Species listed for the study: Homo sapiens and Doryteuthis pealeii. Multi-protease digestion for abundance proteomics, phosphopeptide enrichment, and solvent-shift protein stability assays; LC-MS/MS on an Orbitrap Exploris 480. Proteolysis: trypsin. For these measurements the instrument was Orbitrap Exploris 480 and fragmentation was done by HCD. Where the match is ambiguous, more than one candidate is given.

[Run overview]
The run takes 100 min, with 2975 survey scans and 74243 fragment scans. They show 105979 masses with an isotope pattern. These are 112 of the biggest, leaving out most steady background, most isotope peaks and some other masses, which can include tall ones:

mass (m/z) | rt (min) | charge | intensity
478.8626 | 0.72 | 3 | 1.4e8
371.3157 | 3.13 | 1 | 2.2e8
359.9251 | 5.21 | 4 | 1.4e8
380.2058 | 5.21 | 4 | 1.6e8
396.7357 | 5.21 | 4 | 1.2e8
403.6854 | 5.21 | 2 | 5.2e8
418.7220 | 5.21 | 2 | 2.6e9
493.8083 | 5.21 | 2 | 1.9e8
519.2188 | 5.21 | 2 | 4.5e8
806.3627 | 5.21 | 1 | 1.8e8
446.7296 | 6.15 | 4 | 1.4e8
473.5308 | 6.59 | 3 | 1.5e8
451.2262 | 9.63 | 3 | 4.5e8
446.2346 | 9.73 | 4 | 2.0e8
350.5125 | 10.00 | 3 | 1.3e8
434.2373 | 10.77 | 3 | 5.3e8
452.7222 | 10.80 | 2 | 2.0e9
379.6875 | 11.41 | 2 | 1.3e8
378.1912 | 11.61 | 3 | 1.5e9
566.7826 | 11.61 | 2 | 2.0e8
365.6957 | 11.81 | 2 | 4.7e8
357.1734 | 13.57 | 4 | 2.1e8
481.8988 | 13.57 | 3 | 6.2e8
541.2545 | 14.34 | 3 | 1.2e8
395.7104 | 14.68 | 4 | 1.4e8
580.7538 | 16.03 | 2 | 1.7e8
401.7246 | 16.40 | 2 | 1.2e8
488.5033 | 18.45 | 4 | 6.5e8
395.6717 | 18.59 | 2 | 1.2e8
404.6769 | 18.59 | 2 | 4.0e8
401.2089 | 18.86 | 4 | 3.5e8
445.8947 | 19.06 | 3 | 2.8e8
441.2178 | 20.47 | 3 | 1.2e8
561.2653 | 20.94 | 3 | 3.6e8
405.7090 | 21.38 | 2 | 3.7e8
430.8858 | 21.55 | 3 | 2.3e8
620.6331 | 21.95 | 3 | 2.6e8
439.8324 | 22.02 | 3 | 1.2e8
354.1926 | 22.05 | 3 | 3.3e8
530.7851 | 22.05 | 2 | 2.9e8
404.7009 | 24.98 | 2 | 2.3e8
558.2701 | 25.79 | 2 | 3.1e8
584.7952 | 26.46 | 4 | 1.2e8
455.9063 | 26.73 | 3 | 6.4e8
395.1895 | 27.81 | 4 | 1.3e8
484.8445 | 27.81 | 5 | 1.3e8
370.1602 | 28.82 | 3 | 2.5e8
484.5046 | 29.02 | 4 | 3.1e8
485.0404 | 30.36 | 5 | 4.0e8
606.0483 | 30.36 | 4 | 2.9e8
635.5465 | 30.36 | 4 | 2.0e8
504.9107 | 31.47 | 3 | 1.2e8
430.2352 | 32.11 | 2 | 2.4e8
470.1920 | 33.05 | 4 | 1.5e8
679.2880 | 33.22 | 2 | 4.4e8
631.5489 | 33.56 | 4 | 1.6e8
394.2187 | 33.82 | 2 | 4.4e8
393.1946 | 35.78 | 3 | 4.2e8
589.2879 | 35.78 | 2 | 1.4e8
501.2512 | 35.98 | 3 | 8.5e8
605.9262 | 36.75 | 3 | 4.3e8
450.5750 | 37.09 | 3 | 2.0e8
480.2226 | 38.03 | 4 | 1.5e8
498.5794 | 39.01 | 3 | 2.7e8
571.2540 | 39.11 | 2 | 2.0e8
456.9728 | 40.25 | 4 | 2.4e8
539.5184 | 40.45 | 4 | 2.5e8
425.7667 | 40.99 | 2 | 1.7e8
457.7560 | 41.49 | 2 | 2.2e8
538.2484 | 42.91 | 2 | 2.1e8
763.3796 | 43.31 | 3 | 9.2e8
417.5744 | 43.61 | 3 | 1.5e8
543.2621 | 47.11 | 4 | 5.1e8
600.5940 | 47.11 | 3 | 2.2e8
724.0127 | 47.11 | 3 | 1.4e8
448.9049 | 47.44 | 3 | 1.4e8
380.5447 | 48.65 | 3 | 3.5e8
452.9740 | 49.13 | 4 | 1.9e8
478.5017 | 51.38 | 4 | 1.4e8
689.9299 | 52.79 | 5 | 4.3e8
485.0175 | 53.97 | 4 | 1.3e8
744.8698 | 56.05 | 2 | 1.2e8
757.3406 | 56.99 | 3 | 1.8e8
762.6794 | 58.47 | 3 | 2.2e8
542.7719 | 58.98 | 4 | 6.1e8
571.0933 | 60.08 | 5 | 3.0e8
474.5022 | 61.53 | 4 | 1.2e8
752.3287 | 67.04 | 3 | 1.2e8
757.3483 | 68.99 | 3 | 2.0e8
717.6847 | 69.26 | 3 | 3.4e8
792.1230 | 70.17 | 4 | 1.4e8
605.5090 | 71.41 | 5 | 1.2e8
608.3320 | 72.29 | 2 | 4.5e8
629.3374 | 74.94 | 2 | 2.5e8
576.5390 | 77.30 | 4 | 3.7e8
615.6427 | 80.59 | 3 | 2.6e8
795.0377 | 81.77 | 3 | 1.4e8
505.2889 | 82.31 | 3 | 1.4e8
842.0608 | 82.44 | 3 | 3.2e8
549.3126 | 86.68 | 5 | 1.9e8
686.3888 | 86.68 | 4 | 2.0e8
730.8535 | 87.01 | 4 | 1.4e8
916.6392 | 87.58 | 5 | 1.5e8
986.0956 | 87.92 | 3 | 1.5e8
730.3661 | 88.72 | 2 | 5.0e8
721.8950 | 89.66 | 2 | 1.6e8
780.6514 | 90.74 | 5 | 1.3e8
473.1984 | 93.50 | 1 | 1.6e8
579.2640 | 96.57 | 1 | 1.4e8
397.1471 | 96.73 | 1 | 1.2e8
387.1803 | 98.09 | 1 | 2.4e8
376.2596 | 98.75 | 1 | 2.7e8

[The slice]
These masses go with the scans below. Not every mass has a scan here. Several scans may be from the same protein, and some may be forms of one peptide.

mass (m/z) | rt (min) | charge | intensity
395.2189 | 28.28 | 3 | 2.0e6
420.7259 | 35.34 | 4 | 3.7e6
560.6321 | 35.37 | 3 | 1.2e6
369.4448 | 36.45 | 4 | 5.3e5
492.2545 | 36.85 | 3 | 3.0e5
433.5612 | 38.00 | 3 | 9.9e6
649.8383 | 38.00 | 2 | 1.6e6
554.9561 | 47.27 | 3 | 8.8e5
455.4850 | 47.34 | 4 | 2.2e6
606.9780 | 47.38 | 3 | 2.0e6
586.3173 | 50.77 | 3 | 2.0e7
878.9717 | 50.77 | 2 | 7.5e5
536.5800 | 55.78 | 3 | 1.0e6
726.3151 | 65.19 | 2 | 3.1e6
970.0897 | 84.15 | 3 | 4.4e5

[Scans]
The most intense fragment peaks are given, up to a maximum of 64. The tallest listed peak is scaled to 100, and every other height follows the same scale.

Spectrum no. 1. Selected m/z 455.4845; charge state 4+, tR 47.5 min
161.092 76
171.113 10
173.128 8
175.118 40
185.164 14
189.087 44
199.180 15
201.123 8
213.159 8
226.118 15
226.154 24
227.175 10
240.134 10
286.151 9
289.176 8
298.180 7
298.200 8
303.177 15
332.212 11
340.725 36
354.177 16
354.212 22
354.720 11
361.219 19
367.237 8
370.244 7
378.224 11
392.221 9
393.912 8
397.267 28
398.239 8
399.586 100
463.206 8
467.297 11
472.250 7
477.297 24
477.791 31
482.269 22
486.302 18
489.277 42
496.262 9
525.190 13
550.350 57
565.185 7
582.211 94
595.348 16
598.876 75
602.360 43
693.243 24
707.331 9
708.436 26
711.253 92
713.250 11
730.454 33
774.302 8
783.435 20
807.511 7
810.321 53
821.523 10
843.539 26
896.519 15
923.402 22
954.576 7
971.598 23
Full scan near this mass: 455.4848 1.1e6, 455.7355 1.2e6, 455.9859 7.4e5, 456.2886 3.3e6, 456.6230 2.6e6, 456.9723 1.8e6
Annotated peaks: 161.092: a2, 175.118: y1, 189.087: b2, 286.151: y2-NH3, 303.177: y2, 354.177: internal PQQ, 370.244: internal QKL, 392.221: b7++, 482.269: internal PQQK, 525.190: y3, 565.185: y4-NH3, 582.211: y4, 693.243: y5-H2O, 708.436: internal PQQKLI, 711.253: y5, 783.435: b7, 810.321: y6, 896.519: b8, 923.402: y7
Rank 1: TSPQQKLIIVEGC[Cysteinyl]QR
Posterior probability: 90%
From: Sodium/potassium-transporting ATPase subunit alpha (A4LAB2, Doryteuthis pealeii) (or a close relative)

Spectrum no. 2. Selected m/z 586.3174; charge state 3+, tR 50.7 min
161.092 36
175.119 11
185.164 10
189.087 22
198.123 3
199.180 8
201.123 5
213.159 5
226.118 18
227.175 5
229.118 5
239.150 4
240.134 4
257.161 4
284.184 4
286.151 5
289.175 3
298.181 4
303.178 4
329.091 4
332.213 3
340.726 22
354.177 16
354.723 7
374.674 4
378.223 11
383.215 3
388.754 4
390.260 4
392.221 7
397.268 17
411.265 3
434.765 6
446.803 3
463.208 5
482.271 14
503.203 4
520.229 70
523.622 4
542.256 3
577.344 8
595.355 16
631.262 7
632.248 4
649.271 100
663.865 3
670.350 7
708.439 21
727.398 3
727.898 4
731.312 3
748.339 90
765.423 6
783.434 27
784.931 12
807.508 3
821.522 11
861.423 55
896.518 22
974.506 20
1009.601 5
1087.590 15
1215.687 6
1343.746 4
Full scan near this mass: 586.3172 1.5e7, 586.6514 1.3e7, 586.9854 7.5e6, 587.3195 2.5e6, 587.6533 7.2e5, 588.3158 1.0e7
Relative to scan 1, the neutral mass is about 61.98 Da lighter. Recurring here: that scan's b2, b7, b7++, b8, y1 and y2. Shifted by that mass: scan 1's y3 to 463.208, y4 to 520.229, y5 to 649.271, y6 to 748.339, y7 to 861.423.
Annotated peaks: 161.092: a2, 175.119: y1, 185.164: internal IV-CO, 189.087: b2, 198.123: internal PQ-CO, 199.180: internal LI-CO, 201.123: internal VE-CO, 213.159: internal IV, 226.118: internal PQ, 227.175: internal LI, 229.118: internal VE, 257.161: internal QK, 286.151: y2-NH3, 303.178: y2, 354.177: internal PQQ, 374.674: y6++, 383.215: b7-H2O++, 392.221: b7++, 463.208: y3, 482.271: internal PQQK, 503.203: y4-NH3, 520.229: y4, 523.622: y13+++, 542.256: b5, 595.355: internal PQQKL, 631.262: y5-H2O, 632.248: y5-NH3, 649.271: y5, 663.865: y11-NH3++, 670.350: b6, 708.439: internal PQQKLI, 727.398: y12-H2O++, 727.898: y12-H2O++ isotope, 731.312: y6-NH3, 748.339: y6, 765.423: b7-H2O, 783.434: b7, 784.931: y13++, 861.423: y7, 896.518: b8, 974.506: y8, 1009.601: b9, 1087.590: y9, 1215.687: y10, 1343.746: y11
Rank 1: TSPQQKLIIVEGC[Carbamidomethyl]QR
Posterior probability: 99%
From: Sodium/potassium-transporting ATPase subunit alpha (A4LAB2, Doryteuthis pealeii) (or a close relative)

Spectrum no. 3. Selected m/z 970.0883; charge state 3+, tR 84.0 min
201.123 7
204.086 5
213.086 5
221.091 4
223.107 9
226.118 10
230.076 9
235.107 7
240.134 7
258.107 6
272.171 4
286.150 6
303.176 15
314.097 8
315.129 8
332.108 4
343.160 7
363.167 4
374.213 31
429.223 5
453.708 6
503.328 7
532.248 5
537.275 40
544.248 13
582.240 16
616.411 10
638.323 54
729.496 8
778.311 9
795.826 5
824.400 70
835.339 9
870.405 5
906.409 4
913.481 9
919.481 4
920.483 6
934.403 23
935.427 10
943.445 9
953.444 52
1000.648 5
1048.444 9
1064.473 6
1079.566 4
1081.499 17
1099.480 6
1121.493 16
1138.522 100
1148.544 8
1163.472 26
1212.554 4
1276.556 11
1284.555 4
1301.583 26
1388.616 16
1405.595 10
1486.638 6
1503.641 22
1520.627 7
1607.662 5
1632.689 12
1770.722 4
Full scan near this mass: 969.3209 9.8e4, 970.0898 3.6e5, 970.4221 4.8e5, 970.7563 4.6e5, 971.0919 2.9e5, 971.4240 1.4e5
Annotated peaks: 221.091: internal YG, 226.118: b2-NH3, 230.076: internal ND, 235.107: internal YA, 258.107: internal QE, 286.150: y2-NH3, 303.176: y2, 314.097: internal EDS-H2O, 315.129: internal GQE, 332.108: internal EDS, 343.160: internal NDL, 363.167: internal YAQ, 374.213: y3, 429.223: b3, 532.248: y8-H2O++, 537.275: y4, 544.248: b4, 582.240: b10++, 638.323: y5, 778.311: b6, 795.826: b14-NH3++, 824.400: y6, 835.339: b7, 870.405: b8-CH4SO, 906.409: a8, 934.403: b8, 935.427: y7-H2O, 953.444: y7, 1048.444: b9, 1064.473: y8-NH3, 1081.499: y8, 1099.480: b10-CH4SO, 1121.493: y9-NH3, 1138.522: y9, 1163.472: b10, 1212.554: b11-CH4SO, 1276.556: b11, 1284.555: y10-NH3, 1301.583: y10, 1388.616: y11, 1405.595: b12, 1503.641: y12, 1520.627: b13, 1607.662: b14, 1632.689: y13, 1770.722: b15
Rank 1: KNWDSM[Oxidation]GVNDLEDSYGQEWTYAQR
Posterior probability: 99%
From: Sodium/potassium-transporting ATPase subunit alpha (A4LAB2, Doryteuthis pealeii)

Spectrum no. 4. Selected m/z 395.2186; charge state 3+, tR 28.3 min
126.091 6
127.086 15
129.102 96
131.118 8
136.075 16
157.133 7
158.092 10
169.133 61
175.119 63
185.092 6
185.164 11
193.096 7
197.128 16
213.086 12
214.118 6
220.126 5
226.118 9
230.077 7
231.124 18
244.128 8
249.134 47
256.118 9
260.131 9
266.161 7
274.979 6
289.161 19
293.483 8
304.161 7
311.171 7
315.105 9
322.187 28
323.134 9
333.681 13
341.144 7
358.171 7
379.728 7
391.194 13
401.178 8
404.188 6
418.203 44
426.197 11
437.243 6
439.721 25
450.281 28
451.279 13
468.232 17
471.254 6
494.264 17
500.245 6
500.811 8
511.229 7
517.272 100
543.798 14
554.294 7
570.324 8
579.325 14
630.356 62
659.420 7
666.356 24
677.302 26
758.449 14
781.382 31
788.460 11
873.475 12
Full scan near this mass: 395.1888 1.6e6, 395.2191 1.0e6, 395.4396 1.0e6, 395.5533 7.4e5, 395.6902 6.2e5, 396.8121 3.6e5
Annotated peaks: 158.092: y1-NH3, 169.133: a2, 175.119: y1, 197.128: b2, 214.118: internal VN, 230.077: internal ND, 244.128: internal DK, 304.161: y2, 311.171: b3, 358.171: internal NDK, 379.728: y6++, 401.178: y3-NH3, 418.203: y3, 426.197: b4, 437.243: y7++, 471.254: internal NDKL, 494.264: y8++, 500.245: y4-NH3, 517.272: y4, 543.798: y9++, 554.294: b5, 630.356: y5, 758.449: y6, 873.475: y7
Rank 1: PVNDKLVNER
Posterior probability: 99%
From: Sodium/potassium-transporting ATPase subunit alpha (A4LAB2, Doryteuthis pealeii)

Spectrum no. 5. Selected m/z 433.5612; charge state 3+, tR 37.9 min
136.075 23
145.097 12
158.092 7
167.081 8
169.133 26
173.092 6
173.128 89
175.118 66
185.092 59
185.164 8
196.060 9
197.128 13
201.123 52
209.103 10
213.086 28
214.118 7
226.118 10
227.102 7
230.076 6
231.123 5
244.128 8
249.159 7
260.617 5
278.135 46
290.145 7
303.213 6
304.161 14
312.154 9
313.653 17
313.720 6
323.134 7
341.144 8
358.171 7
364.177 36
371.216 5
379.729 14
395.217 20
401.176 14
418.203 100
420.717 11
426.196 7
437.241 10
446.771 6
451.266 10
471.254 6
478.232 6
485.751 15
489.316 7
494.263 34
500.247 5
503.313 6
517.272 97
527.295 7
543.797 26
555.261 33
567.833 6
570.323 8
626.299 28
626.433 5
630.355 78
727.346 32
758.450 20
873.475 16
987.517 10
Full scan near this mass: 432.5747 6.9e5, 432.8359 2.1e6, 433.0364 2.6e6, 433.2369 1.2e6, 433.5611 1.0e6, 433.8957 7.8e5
Relative to scan 4, this peptide measures about 115.03 Da heavier. Recurring here: scan 4's y4, y5, y6, y6++, y7, y7++, y8++ and y9++. Moved by the same mass: scan 4's b2 to 312.154 (b3 here), b3 to 426.196 (b4 here).
Annotated peaks: 158.092: y1-NH3, 169.133: internal PV-CO, 175.118: y1, 185.092: a2, 197.128: internal PV, 213.086: b2, 214.118: internal VN, 230.076: internal ND, 244.128: internal DK, 304.161: y2, 312.154: b3, 358.171: internal NDK, 371.216: y6-NH3++, 379.729: y6++, 395.217: y10+++, 401.176: y3-NH3, 418.203: y3, 426.196: b4, 437.241: y7++, 471.254: internal NDKL, 485.751: y8-NH3++, 494.263: y8++, 500.247: y4-NH3, 517.272: y4, 543.797: y9++, 630.355: y5, 758.450: y6, 873.475: y7, 987.517: y8
Rank 1: DPVNDKLVNER
Posterior probability: 99%
From: Sodium/potassium-transporting ATPase subunit alpha (A4LAB2, Doryteuthis pealeii)

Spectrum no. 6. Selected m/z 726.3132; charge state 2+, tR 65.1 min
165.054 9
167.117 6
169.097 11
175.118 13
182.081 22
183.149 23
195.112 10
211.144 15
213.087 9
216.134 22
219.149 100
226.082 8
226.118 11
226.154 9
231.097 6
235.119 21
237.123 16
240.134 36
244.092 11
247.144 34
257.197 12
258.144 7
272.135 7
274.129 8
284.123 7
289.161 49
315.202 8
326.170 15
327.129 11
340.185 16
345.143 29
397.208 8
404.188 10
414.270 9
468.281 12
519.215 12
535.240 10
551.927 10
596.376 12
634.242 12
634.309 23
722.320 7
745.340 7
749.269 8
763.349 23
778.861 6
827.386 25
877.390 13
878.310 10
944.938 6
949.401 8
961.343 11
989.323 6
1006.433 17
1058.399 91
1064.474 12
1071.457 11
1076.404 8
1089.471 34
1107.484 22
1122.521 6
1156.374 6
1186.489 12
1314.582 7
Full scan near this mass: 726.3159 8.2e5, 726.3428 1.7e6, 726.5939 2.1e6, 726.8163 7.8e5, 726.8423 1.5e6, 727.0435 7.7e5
Annotated peaks: 182.081: y1, 235.119: b2, 274.129: b3-H2O, 345.143: y2, 535.240: b5, 634.309: b6, 745.340: b7-H2O, 763.349: b7, 877.390: b8, 1006.433: b9, 1089.471: b10-H2O, 1107.484: b10
Rank 1: HPGGWVENETYY
Posterior probability: 99%
From: Sodium/potassium-transporting ATPase subunit alpha (A4LAB2, Doryteuthis pealeii)

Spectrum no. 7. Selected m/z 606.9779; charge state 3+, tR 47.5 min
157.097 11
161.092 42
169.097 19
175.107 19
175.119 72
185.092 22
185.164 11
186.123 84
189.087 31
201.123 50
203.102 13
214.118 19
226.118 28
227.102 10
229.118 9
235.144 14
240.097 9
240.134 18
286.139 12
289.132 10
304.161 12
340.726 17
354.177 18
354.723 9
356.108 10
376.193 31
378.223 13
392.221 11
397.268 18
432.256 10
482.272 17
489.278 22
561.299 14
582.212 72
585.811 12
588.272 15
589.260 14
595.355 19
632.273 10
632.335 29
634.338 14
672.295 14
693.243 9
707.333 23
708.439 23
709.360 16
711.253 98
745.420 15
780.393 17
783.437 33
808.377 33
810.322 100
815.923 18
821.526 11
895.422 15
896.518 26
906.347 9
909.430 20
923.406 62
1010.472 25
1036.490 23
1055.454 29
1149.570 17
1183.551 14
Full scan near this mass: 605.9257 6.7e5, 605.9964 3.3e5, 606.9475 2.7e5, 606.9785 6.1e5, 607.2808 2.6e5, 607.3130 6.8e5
The same neutral mass as scan 1, in a different charge state and at about the same time. The peaks in common include that scan's b7, b7++, b8, y1, y4, y5, y6 and y7.
Annotated peaks: 157.097: internal SP-CO, 161.092: a2, 175.119: y1, 185.092: internal SP, 189.087: b2, 201.123: internal VE-CO, 226.118: internal PQ, 229.118: internal VE, 286.139: b3, 354.177: internal PQQ, 392.221: b7++, 482.272: internal PQQK, 582.212: y4, 595.355: internal PQQKL, 693.243: y5-H2O, 708.439: internal PQQKLI, 711.253: y5, 783.437: b7, 810.322: y6, 815.923: y13++, 896.518: b8, 923.406: y7, 1036.490: y8, 1149.570: y9
Rank 1: TSPQQKLIIVEGC[Cysteinyl]QR
Posterior probability: 85%
From: Sodium/potassium-transporting ATPase subunit alpha (A4LAB2, Doryteuthis pealeii) (or a close relative)

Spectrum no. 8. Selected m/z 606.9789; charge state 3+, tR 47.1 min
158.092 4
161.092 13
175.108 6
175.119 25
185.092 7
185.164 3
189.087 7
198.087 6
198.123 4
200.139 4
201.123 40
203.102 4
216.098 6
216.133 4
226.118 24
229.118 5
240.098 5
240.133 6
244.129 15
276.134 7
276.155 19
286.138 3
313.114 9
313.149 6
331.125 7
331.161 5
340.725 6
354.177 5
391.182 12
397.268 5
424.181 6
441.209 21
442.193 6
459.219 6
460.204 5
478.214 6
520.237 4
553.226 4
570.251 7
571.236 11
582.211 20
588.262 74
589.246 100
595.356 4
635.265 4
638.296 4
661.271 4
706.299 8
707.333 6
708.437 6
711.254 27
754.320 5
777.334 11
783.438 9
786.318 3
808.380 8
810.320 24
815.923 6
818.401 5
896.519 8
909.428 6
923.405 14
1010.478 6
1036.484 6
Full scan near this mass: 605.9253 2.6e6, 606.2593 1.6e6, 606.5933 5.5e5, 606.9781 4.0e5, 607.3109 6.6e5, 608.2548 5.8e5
The same precursor as scan 7 and at about the same time. Shared peaks include that scan's b8, y1, y4, y5, y6, y7, y8 and y13++.
Annotated peaks: 158.092: y1-NH3, 161.092: a2, 175.119: y1, 189.087: b2, 286.138: b3, 313.149: internal SPQ, 354.177: internal PQQ, 441.209: internal SPQQ, 582.211: y4, 595.356: internal PQQKL, 708.437: internal PQQKLI, 711.254: y5, 783.438: b7, 810.320: y6, 815.923: y13++, 896.519: b8, 923.405: y7, 1036.484: y8
Rank 1: TSPQQKLIIVEGC[Cysteinyl]QR
Posterior probability: 85%
From: Sodium/potassium-transporting ATPase subunit alpha (A4LAB2, Doryteuthis pealeii) (or a close relative)

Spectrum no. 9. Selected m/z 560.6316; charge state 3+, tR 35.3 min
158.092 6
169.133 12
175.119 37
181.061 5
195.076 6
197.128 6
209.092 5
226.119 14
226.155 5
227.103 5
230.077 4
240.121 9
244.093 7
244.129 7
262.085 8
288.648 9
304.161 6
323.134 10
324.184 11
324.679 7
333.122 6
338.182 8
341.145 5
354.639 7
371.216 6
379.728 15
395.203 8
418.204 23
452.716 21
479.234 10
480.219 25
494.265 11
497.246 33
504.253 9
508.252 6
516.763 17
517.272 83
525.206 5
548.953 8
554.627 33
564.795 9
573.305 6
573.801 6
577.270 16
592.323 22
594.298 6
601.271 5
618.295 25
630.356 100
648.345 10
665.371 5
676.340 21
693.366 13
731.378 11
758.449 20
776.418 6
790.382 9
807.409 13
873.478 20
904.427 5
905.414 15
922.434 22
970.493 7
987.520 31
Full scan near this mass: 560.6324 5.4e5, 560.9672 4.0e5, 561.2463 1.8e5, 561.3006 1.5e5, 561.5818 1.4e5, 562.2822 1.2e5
Against scan 5, this peptide measures about 381.21 Da heavier. Shared peaks include that scan's y3, y4, y5, y6, y6++, y7, y8 and y8++. Shifted by that mass: that scan's b2 to 594.298 (b5 here), b3 to 693.366 (b6 here), b4 to 807.409 (b7 here).
Annotated peaks: 158.092: y1-NH3, 169.133: internal PV-CO, 175.119: y1, 197.128: internal PV, 209.092: b2-NH3, 226.119: b2, 230.077: internal ND, 240.121: b4-H2O++, 244.093: internal NE, 244.129: internal DK, 288.648: b5-H2O++, 304.161: y2, 338.182: b6-H2O++, 371.216: y6-NH3++, 379.728: y6++, 395.203: b7-H2O++, 418.204: y3, 452.716: b8-H2O++, 479.234: b4-H2O, 480.219: b4-NH3, 494.265: y8++, 497.246: b4, 516.763: b9-H2O++, 517.272: y4, 554.627: prec-H2O+++, 573.305: b10-H2O++, 573.801: b10-NH3++, 577.270: b5-NH3, 592.323: y10++, 594.298: b5, 630.356: y5, 665.371: a6, 676.340: b6-NH3, 693.366: b6, 758.449: y6, 776.418: y13++, 790.382: b7-NH3, 807.409: b7, 873.478: y7, 904.427: b8-H2O, 905.414: b8-NH3, 922.434: b8, 970.493: y8-NH3, 987.520: y8
Rank 1: QPRDPVNDKLVNER
Posterior probability: 99%
From: Sodium/potassium-transporting ATPase subunit alpha (A4LAB2, Doryteuthis pealeii)

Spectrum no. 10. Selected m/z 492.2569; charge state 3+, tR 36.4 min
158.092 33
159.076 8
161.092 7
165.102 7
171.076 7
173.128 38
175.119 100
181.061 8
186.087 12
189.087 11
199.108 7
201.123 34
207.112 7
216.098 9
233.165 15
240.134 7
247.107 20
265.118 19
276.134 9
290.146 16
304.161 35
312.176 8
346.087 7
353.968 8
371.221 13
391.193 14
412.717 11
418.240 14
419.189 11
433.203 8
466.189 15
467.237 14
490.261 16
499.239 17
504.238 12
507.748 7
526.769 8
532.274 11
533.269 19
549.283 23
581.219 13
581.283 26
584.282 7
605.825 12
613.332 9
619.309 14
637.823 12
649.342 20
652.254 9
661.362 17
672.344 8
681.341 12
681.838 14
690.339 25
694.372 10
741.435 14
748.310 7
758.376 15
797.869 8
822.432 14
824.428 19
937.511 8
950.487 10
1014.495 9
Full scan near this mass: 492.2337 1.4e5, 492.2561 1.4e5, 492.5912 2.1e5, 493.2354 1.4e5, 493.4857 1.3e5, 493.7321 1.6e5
Annotated peaks: 158.092: y1-NH3, 173.128: a2, 175.119: y1, 201.123: b2, 312.176: y2, 499.239: y8-NH3++, 507.748: y8++, 549.283: y9-CH4SO++, 581.283: y9++, 605.825: y10-CH4SO++, 637.823: y10++, 649.342: y11-CH4SO++, 681.341: y11++, 681.838: y11++ isotope, 694.372: y6-CH4SO, 758.376: y6, 822.432: y7-CH4SO, 950.487: y8-CH4SO, 1014.495: y8
Rank 1: LSLFQQGM[Oxidation]KNHR
Posterior probability: 85%
From: Sodium/potassium-transporting ATPase subunit alpha (A4LAB2, Doryteuthis pealeii)
Likely also present: KVQQELEDAEER, charge 3, m/z 491.91; its peaks: 304.161: y2, 433.203: y3, 504.238: y4, 613.332: b5, 748.310: y6

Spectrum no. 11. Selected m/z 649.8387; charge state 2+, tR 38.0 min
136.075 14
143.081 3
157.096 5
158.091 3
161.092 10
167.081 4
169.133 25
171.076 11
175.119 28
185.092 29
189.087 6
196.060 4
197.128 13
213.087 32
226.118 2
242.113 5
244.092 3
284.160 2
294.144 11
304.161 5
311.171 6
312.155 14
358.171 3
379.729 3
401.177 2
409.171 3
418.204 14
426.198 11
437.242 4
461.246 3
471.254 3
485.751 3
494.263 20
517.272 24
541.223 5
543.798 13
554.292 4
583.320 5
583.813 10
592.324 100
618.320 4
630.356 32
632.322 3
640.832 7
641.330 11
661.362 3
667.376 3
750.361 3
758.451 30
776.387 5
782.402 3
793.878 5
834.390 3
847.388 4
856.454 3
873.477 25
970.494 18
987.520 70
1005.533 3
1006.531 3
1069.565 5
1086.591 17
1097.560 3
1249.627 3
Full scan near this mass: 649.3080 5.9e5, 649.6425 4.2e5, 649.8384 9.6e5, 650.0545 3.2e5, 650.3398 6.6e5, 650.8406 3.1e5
The same neutral mass as scan 5, at another charge and at about the same time. Recurring here: that scan's y5, y6, y6++, y7, y7++, y8, y8++ and y9++.
Annotated peaks: 158.091: y1-NH3, 169.133: internal PV-CO, 175.119: y1, 185.092: a2, 197.128: internal PV, 213.087: b2, 244.092: internal NE, 284.160: a3, 294.144: b3-H2O, 304.161: y2, 311.171: internal PVN, 312.155: b3, 358.171: internal NDK, 379.729: y6++, 401.177: y3-NH3, 409.171: b4-NH3, 418.204: y3, 426.198: b4, 437.242: y7++, 471.254: internal NDKL, 485.751: y8-NH3++, 494.263: y8++, 517.272: y4, 541.223: b5, 543.798: y9++, 554.292: internal PVNDK, 583.320: y10-H2O++, 583.813: y10-NH3++, 592.324: y10++, 630.356: y5, 640.832: prec-H2O++, 641.330: prec-NH3++, 667.376: internal PVNDKL, 758.451: y6, 782.402: b7, 856.454: y7-NH3, 873.477: y7, 970.494: y8-NH3, 987.520: y8, 1069.565: y9-NH3, 1086.591: y9
Rank 1: DPVNDKLVNER
Posterior probability: 99%
From: Sodium/potassium-transporting ATPase subunit alpha (A4LAB2, Doryteuthis pealeii)

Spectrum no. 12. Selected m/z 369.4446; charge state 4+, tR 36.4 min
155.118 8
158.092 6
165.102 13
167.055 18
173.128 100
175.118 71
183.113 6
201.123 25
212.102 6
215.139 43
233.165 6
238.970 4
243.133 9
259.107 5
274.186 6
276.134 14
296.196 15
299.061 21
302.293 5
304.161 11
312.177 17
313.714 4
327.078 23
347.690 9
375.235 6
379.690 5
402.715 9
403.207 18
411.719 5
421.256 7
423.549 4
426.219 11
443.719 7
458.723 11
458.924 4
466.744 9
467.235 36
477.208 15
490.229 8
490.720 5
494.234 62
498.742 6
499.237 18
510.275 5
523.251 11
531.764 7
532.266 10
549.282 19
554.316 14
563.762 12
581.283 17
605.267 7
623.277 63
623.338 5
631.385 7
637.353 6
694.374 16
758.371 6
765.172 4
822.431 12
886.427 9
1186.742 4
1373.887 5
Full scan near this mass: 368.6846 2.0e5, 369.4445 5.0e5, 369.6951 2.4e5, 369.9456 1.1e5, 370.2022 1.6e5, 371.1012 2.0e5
The same neutral mass as scan 10, at another charge and at about the same time. The peaks in common include that scan's b2, y1, y2, y6 and y9++.
Annotated peaks: 158.092: y1-NH3, 173.128: a2, 175.118: y1, 183.113: b2-H2O, 201.123: b2, 296.196: b3-H2O, 312.177: y2, 347.690: y6-CH4SO++, 379.690: y6++, 411.719: y7-CH4SO++, 426.219: y3, 443.719: y7++, 499.237: y8-NH3++, 549.282: y9-CH4SO++, 554.316: y4, 581.283: y9++, 637.353: y5-CH4SO, 694.374: y6-CH4SO, 758.371: y6, 822.431: y7-CH4SO, 886.427: y7
Rank 1: LSLFQQGM[Oxidation]KNHR
Posterior probability: 98%
From: Sodium/potassium-transporting ATPase subunit alpha (A4LAB2, Doryteuthis pealeii)

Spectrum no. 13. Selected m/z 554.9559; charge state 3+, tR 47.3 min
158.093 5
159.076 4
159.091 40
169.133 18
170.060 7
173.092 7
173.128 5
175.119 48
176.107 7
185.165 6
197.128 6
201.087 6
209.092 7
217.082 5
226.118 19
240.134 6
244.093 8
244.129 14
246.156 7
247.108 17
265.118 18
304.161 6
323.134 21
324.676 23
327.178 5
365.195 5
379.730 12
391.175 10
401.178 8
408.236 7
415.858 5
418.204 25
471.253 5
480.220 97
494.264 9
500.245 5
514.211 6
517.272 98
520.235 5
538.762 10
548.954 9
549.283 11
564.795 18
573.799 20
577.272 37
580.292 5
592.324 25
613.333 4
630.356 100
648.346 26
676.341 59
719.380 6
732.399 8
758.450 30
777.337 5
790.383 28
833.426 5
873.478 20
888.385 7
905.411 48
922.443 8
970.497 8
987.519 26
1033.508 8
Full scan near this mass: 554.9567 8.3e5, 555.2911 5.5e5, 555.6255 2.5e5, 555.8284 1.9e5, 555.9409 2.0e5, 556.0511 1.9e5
Against scan 9, the neutral mass is about 17.03 Da lighter. Recurring here: that scan's y4, y5, y6, y6++, y7, y8, y8++ and y10++. Moved by the same mass: scan 9's b2 to 209.092, b4 to 480.220, b5 to 577.272, b6 to 676.341, b7 to 790.383.
Annotated peaks: 158.093: y1-NH3, 169.133: internal PV-CO, 175.119: y1, 197.128: internal PV, 209.092: b2, 244.093: internal NE, 244.129: internal DK, 304.161: y2, 365.195: b3, 379.730: y6++, 401.178: y3-NH3, 418.204: y3, 471.253: internal NDKL, 480.220: b4, 494.264: y8++, 500.245: y4-NH3, 517.272: y4, 548.954: prec-H2O+++, 549.283: prec-NH3+++, 564.795: b10-H2O++, 573.799: b10++, 577.272: b5, 592.324: y10++, 613.333: y5-NH3, 630.356: y5, 648.346: a6, 676.341: b6, 719.380: y12-NH3++, 758.450: y6, 790.383: b7, 873.478: y7, 888.385: b8-NH3, 905.411: b8, 970.497: y8-NH3, 987.519: y8, 1033.508: b9
Rank 1: [Gln->pyro-Glu]-QPRDPVNDKLVNER
Posterior probability: 99%
From: Sodium/potassium-transporting ATPase subunit alpha (A4LAB2, Doryteuthis pealeii)

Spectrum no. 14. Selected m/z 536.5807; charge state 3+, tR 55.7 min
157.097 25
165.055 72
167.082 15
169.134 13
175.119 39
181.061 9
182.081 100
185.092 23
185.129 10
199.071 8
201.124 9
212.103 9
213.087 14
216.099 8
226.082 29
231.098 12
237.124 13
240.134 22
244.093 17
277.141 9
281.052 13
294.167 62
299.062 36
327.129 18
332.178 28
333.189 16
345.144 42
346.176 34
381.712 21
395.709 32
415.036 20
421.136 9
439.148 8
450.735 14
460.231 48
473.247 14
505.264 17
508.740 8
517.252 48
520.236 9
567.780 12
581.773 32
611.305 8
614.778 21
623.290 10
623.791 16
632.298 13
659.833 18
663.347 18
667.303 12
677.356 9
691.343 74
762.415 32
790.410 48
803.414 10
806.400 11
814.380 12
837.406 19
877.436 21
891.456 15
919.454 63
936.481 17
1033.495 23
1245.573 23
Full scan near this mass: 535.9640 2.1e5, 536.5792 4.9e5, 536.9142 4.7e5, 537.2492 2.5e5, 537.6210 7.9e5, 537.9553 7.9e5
Against scan 6, the neutral mass is about 156.11 Da heavier. The peaks in common include scan 6's y1 and y2. Shifted by that mass: that scan's b5 to 691.343 (b6 here), b6 to 790.410 (b7 here), b7 to 919.454 (b8 here), b8 to 1033.495 (b9 here).
Annotated peaks: 182.081: y1, 212.103: internal PGG, 213.087: internal ET-H2O, 216.099: internal EN-CO, 226.082: internal EN-H2O, 231.098: internal ET, 244.093: internal EN, 277.141: b2-NH3, 294.167: b2, 345.144: y2, 346.176: b6++, 395.709: b7++, 460.231: b8++, 505.264: b5, 508.740: b9-NH3++, 517.252: b9++, 581.773: b10++, 623.290: b11-H2O++, 632.298: b11++, 663.347: a6, 691.343: b6, 762.415: a7, 790.410: b7, 891.456: a8, 919.454: b8, 1033.495: b9, 1245.573: b11-H2O
Rank 1: RHPGGWVENETYY
Posterior probability: 99%
From: Sodium/potassium-transporting ATPase subunit alpha (A4LAB2, Doryteuthis pealeii)

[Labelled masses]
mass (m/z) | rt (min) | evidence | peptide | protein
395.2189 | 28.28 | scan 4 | PVNDKLVNER | Sodium/potassium-transporting ATPase subunit alpha (A4LAB2)
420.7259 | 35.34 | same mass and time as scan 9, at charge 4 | QPRDPVNDKLVNER | Sodium/potassium-transporting ATPase subunit alpha (A4LAB2)
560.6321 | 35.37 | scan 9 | QPRDPVNDKLVNER | Sodium/potassium-transporting ATPase subunit alpha (A4LAB2)
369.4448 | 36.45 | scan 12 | LSLFQQGM[Oxidation]KNHR | Sodium/potassium-transporting ATPase subunit alpha (A4LAB2)
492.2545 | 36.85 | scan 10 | LSLFQQGM[Oxidation]KNHR | Sodium/potassium-transporting ATPase subunit alpha (A4LAB2)
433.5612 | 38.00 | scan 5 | DPVNDKLVNER | Sodium/potassium-transporting ATPase subunit alpha (A4LAB2)
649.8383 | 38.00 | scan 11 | DPVNDKLVNER | Sodium/potassium-transporting ATPase subunit alpha (A4LAB2)
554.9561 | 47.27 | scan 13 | [Gln->pyro-Glu]-QPRDPVNDKLVNER | Sodium/potassium-transporting ATPase subunit alpha (A4LAB2)
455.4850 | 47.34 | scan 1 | TSPQQKLIIVEGC[Cysteinyl]QR | Sodium/potassium-transporting ATPase subunit alpha (A4LAB2) (or a close relative)
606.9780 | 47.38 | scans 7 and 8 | TSPQQKLIIVEGC[Cysteinyl]QR | Sodium/potassium-transporting ATPase subunit alpha (A4LAB2) (or a close relative)
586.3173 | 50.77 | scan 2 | TSPQQKLIIVEGC[Carbamidomethyl]QR | Sodium/potassium-transporting ATPase subunit alpha (A4LAB2) (or a close relative)
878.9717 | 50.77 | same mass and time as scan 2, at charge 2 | TSPQQKLIIVEGC[Carbamidomethyl]QR | Sodium/potassium-transporting ATPase subunit alpha (A4LAB2) (or a close relative)
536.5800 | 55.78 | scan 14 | RHPGGWVENETYY | Sodium/potassium-transporting ATPase subunit alpha (A4LAB2)
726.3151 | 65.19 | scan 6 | HPGGWVENETYY | Sodium/potassium-transporting ATPase subunit alpha (A4LAB2)
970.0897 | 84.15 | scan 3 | KNWDSM[Oxidation]GVNDLEDSYGQEWTYAQR | Sodium/potassium-transporting ATPase subunit alpha (A4LAB2)

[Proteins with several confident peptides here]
- Scans 1, 2, 3, 4, 5, 6, 7, 8, 9, 10, 11, 12, 13 and 14: 8 peptides of Sodium/potassium-transporting ATPase subunit alpha (A4LAB2, Doryteuthis pealeii). These scans cover residues 698-712, 840-853, 893-916, 947-958 and 1016-1028 of its 1028 residues. 1 of the peptides could also come from a close relative.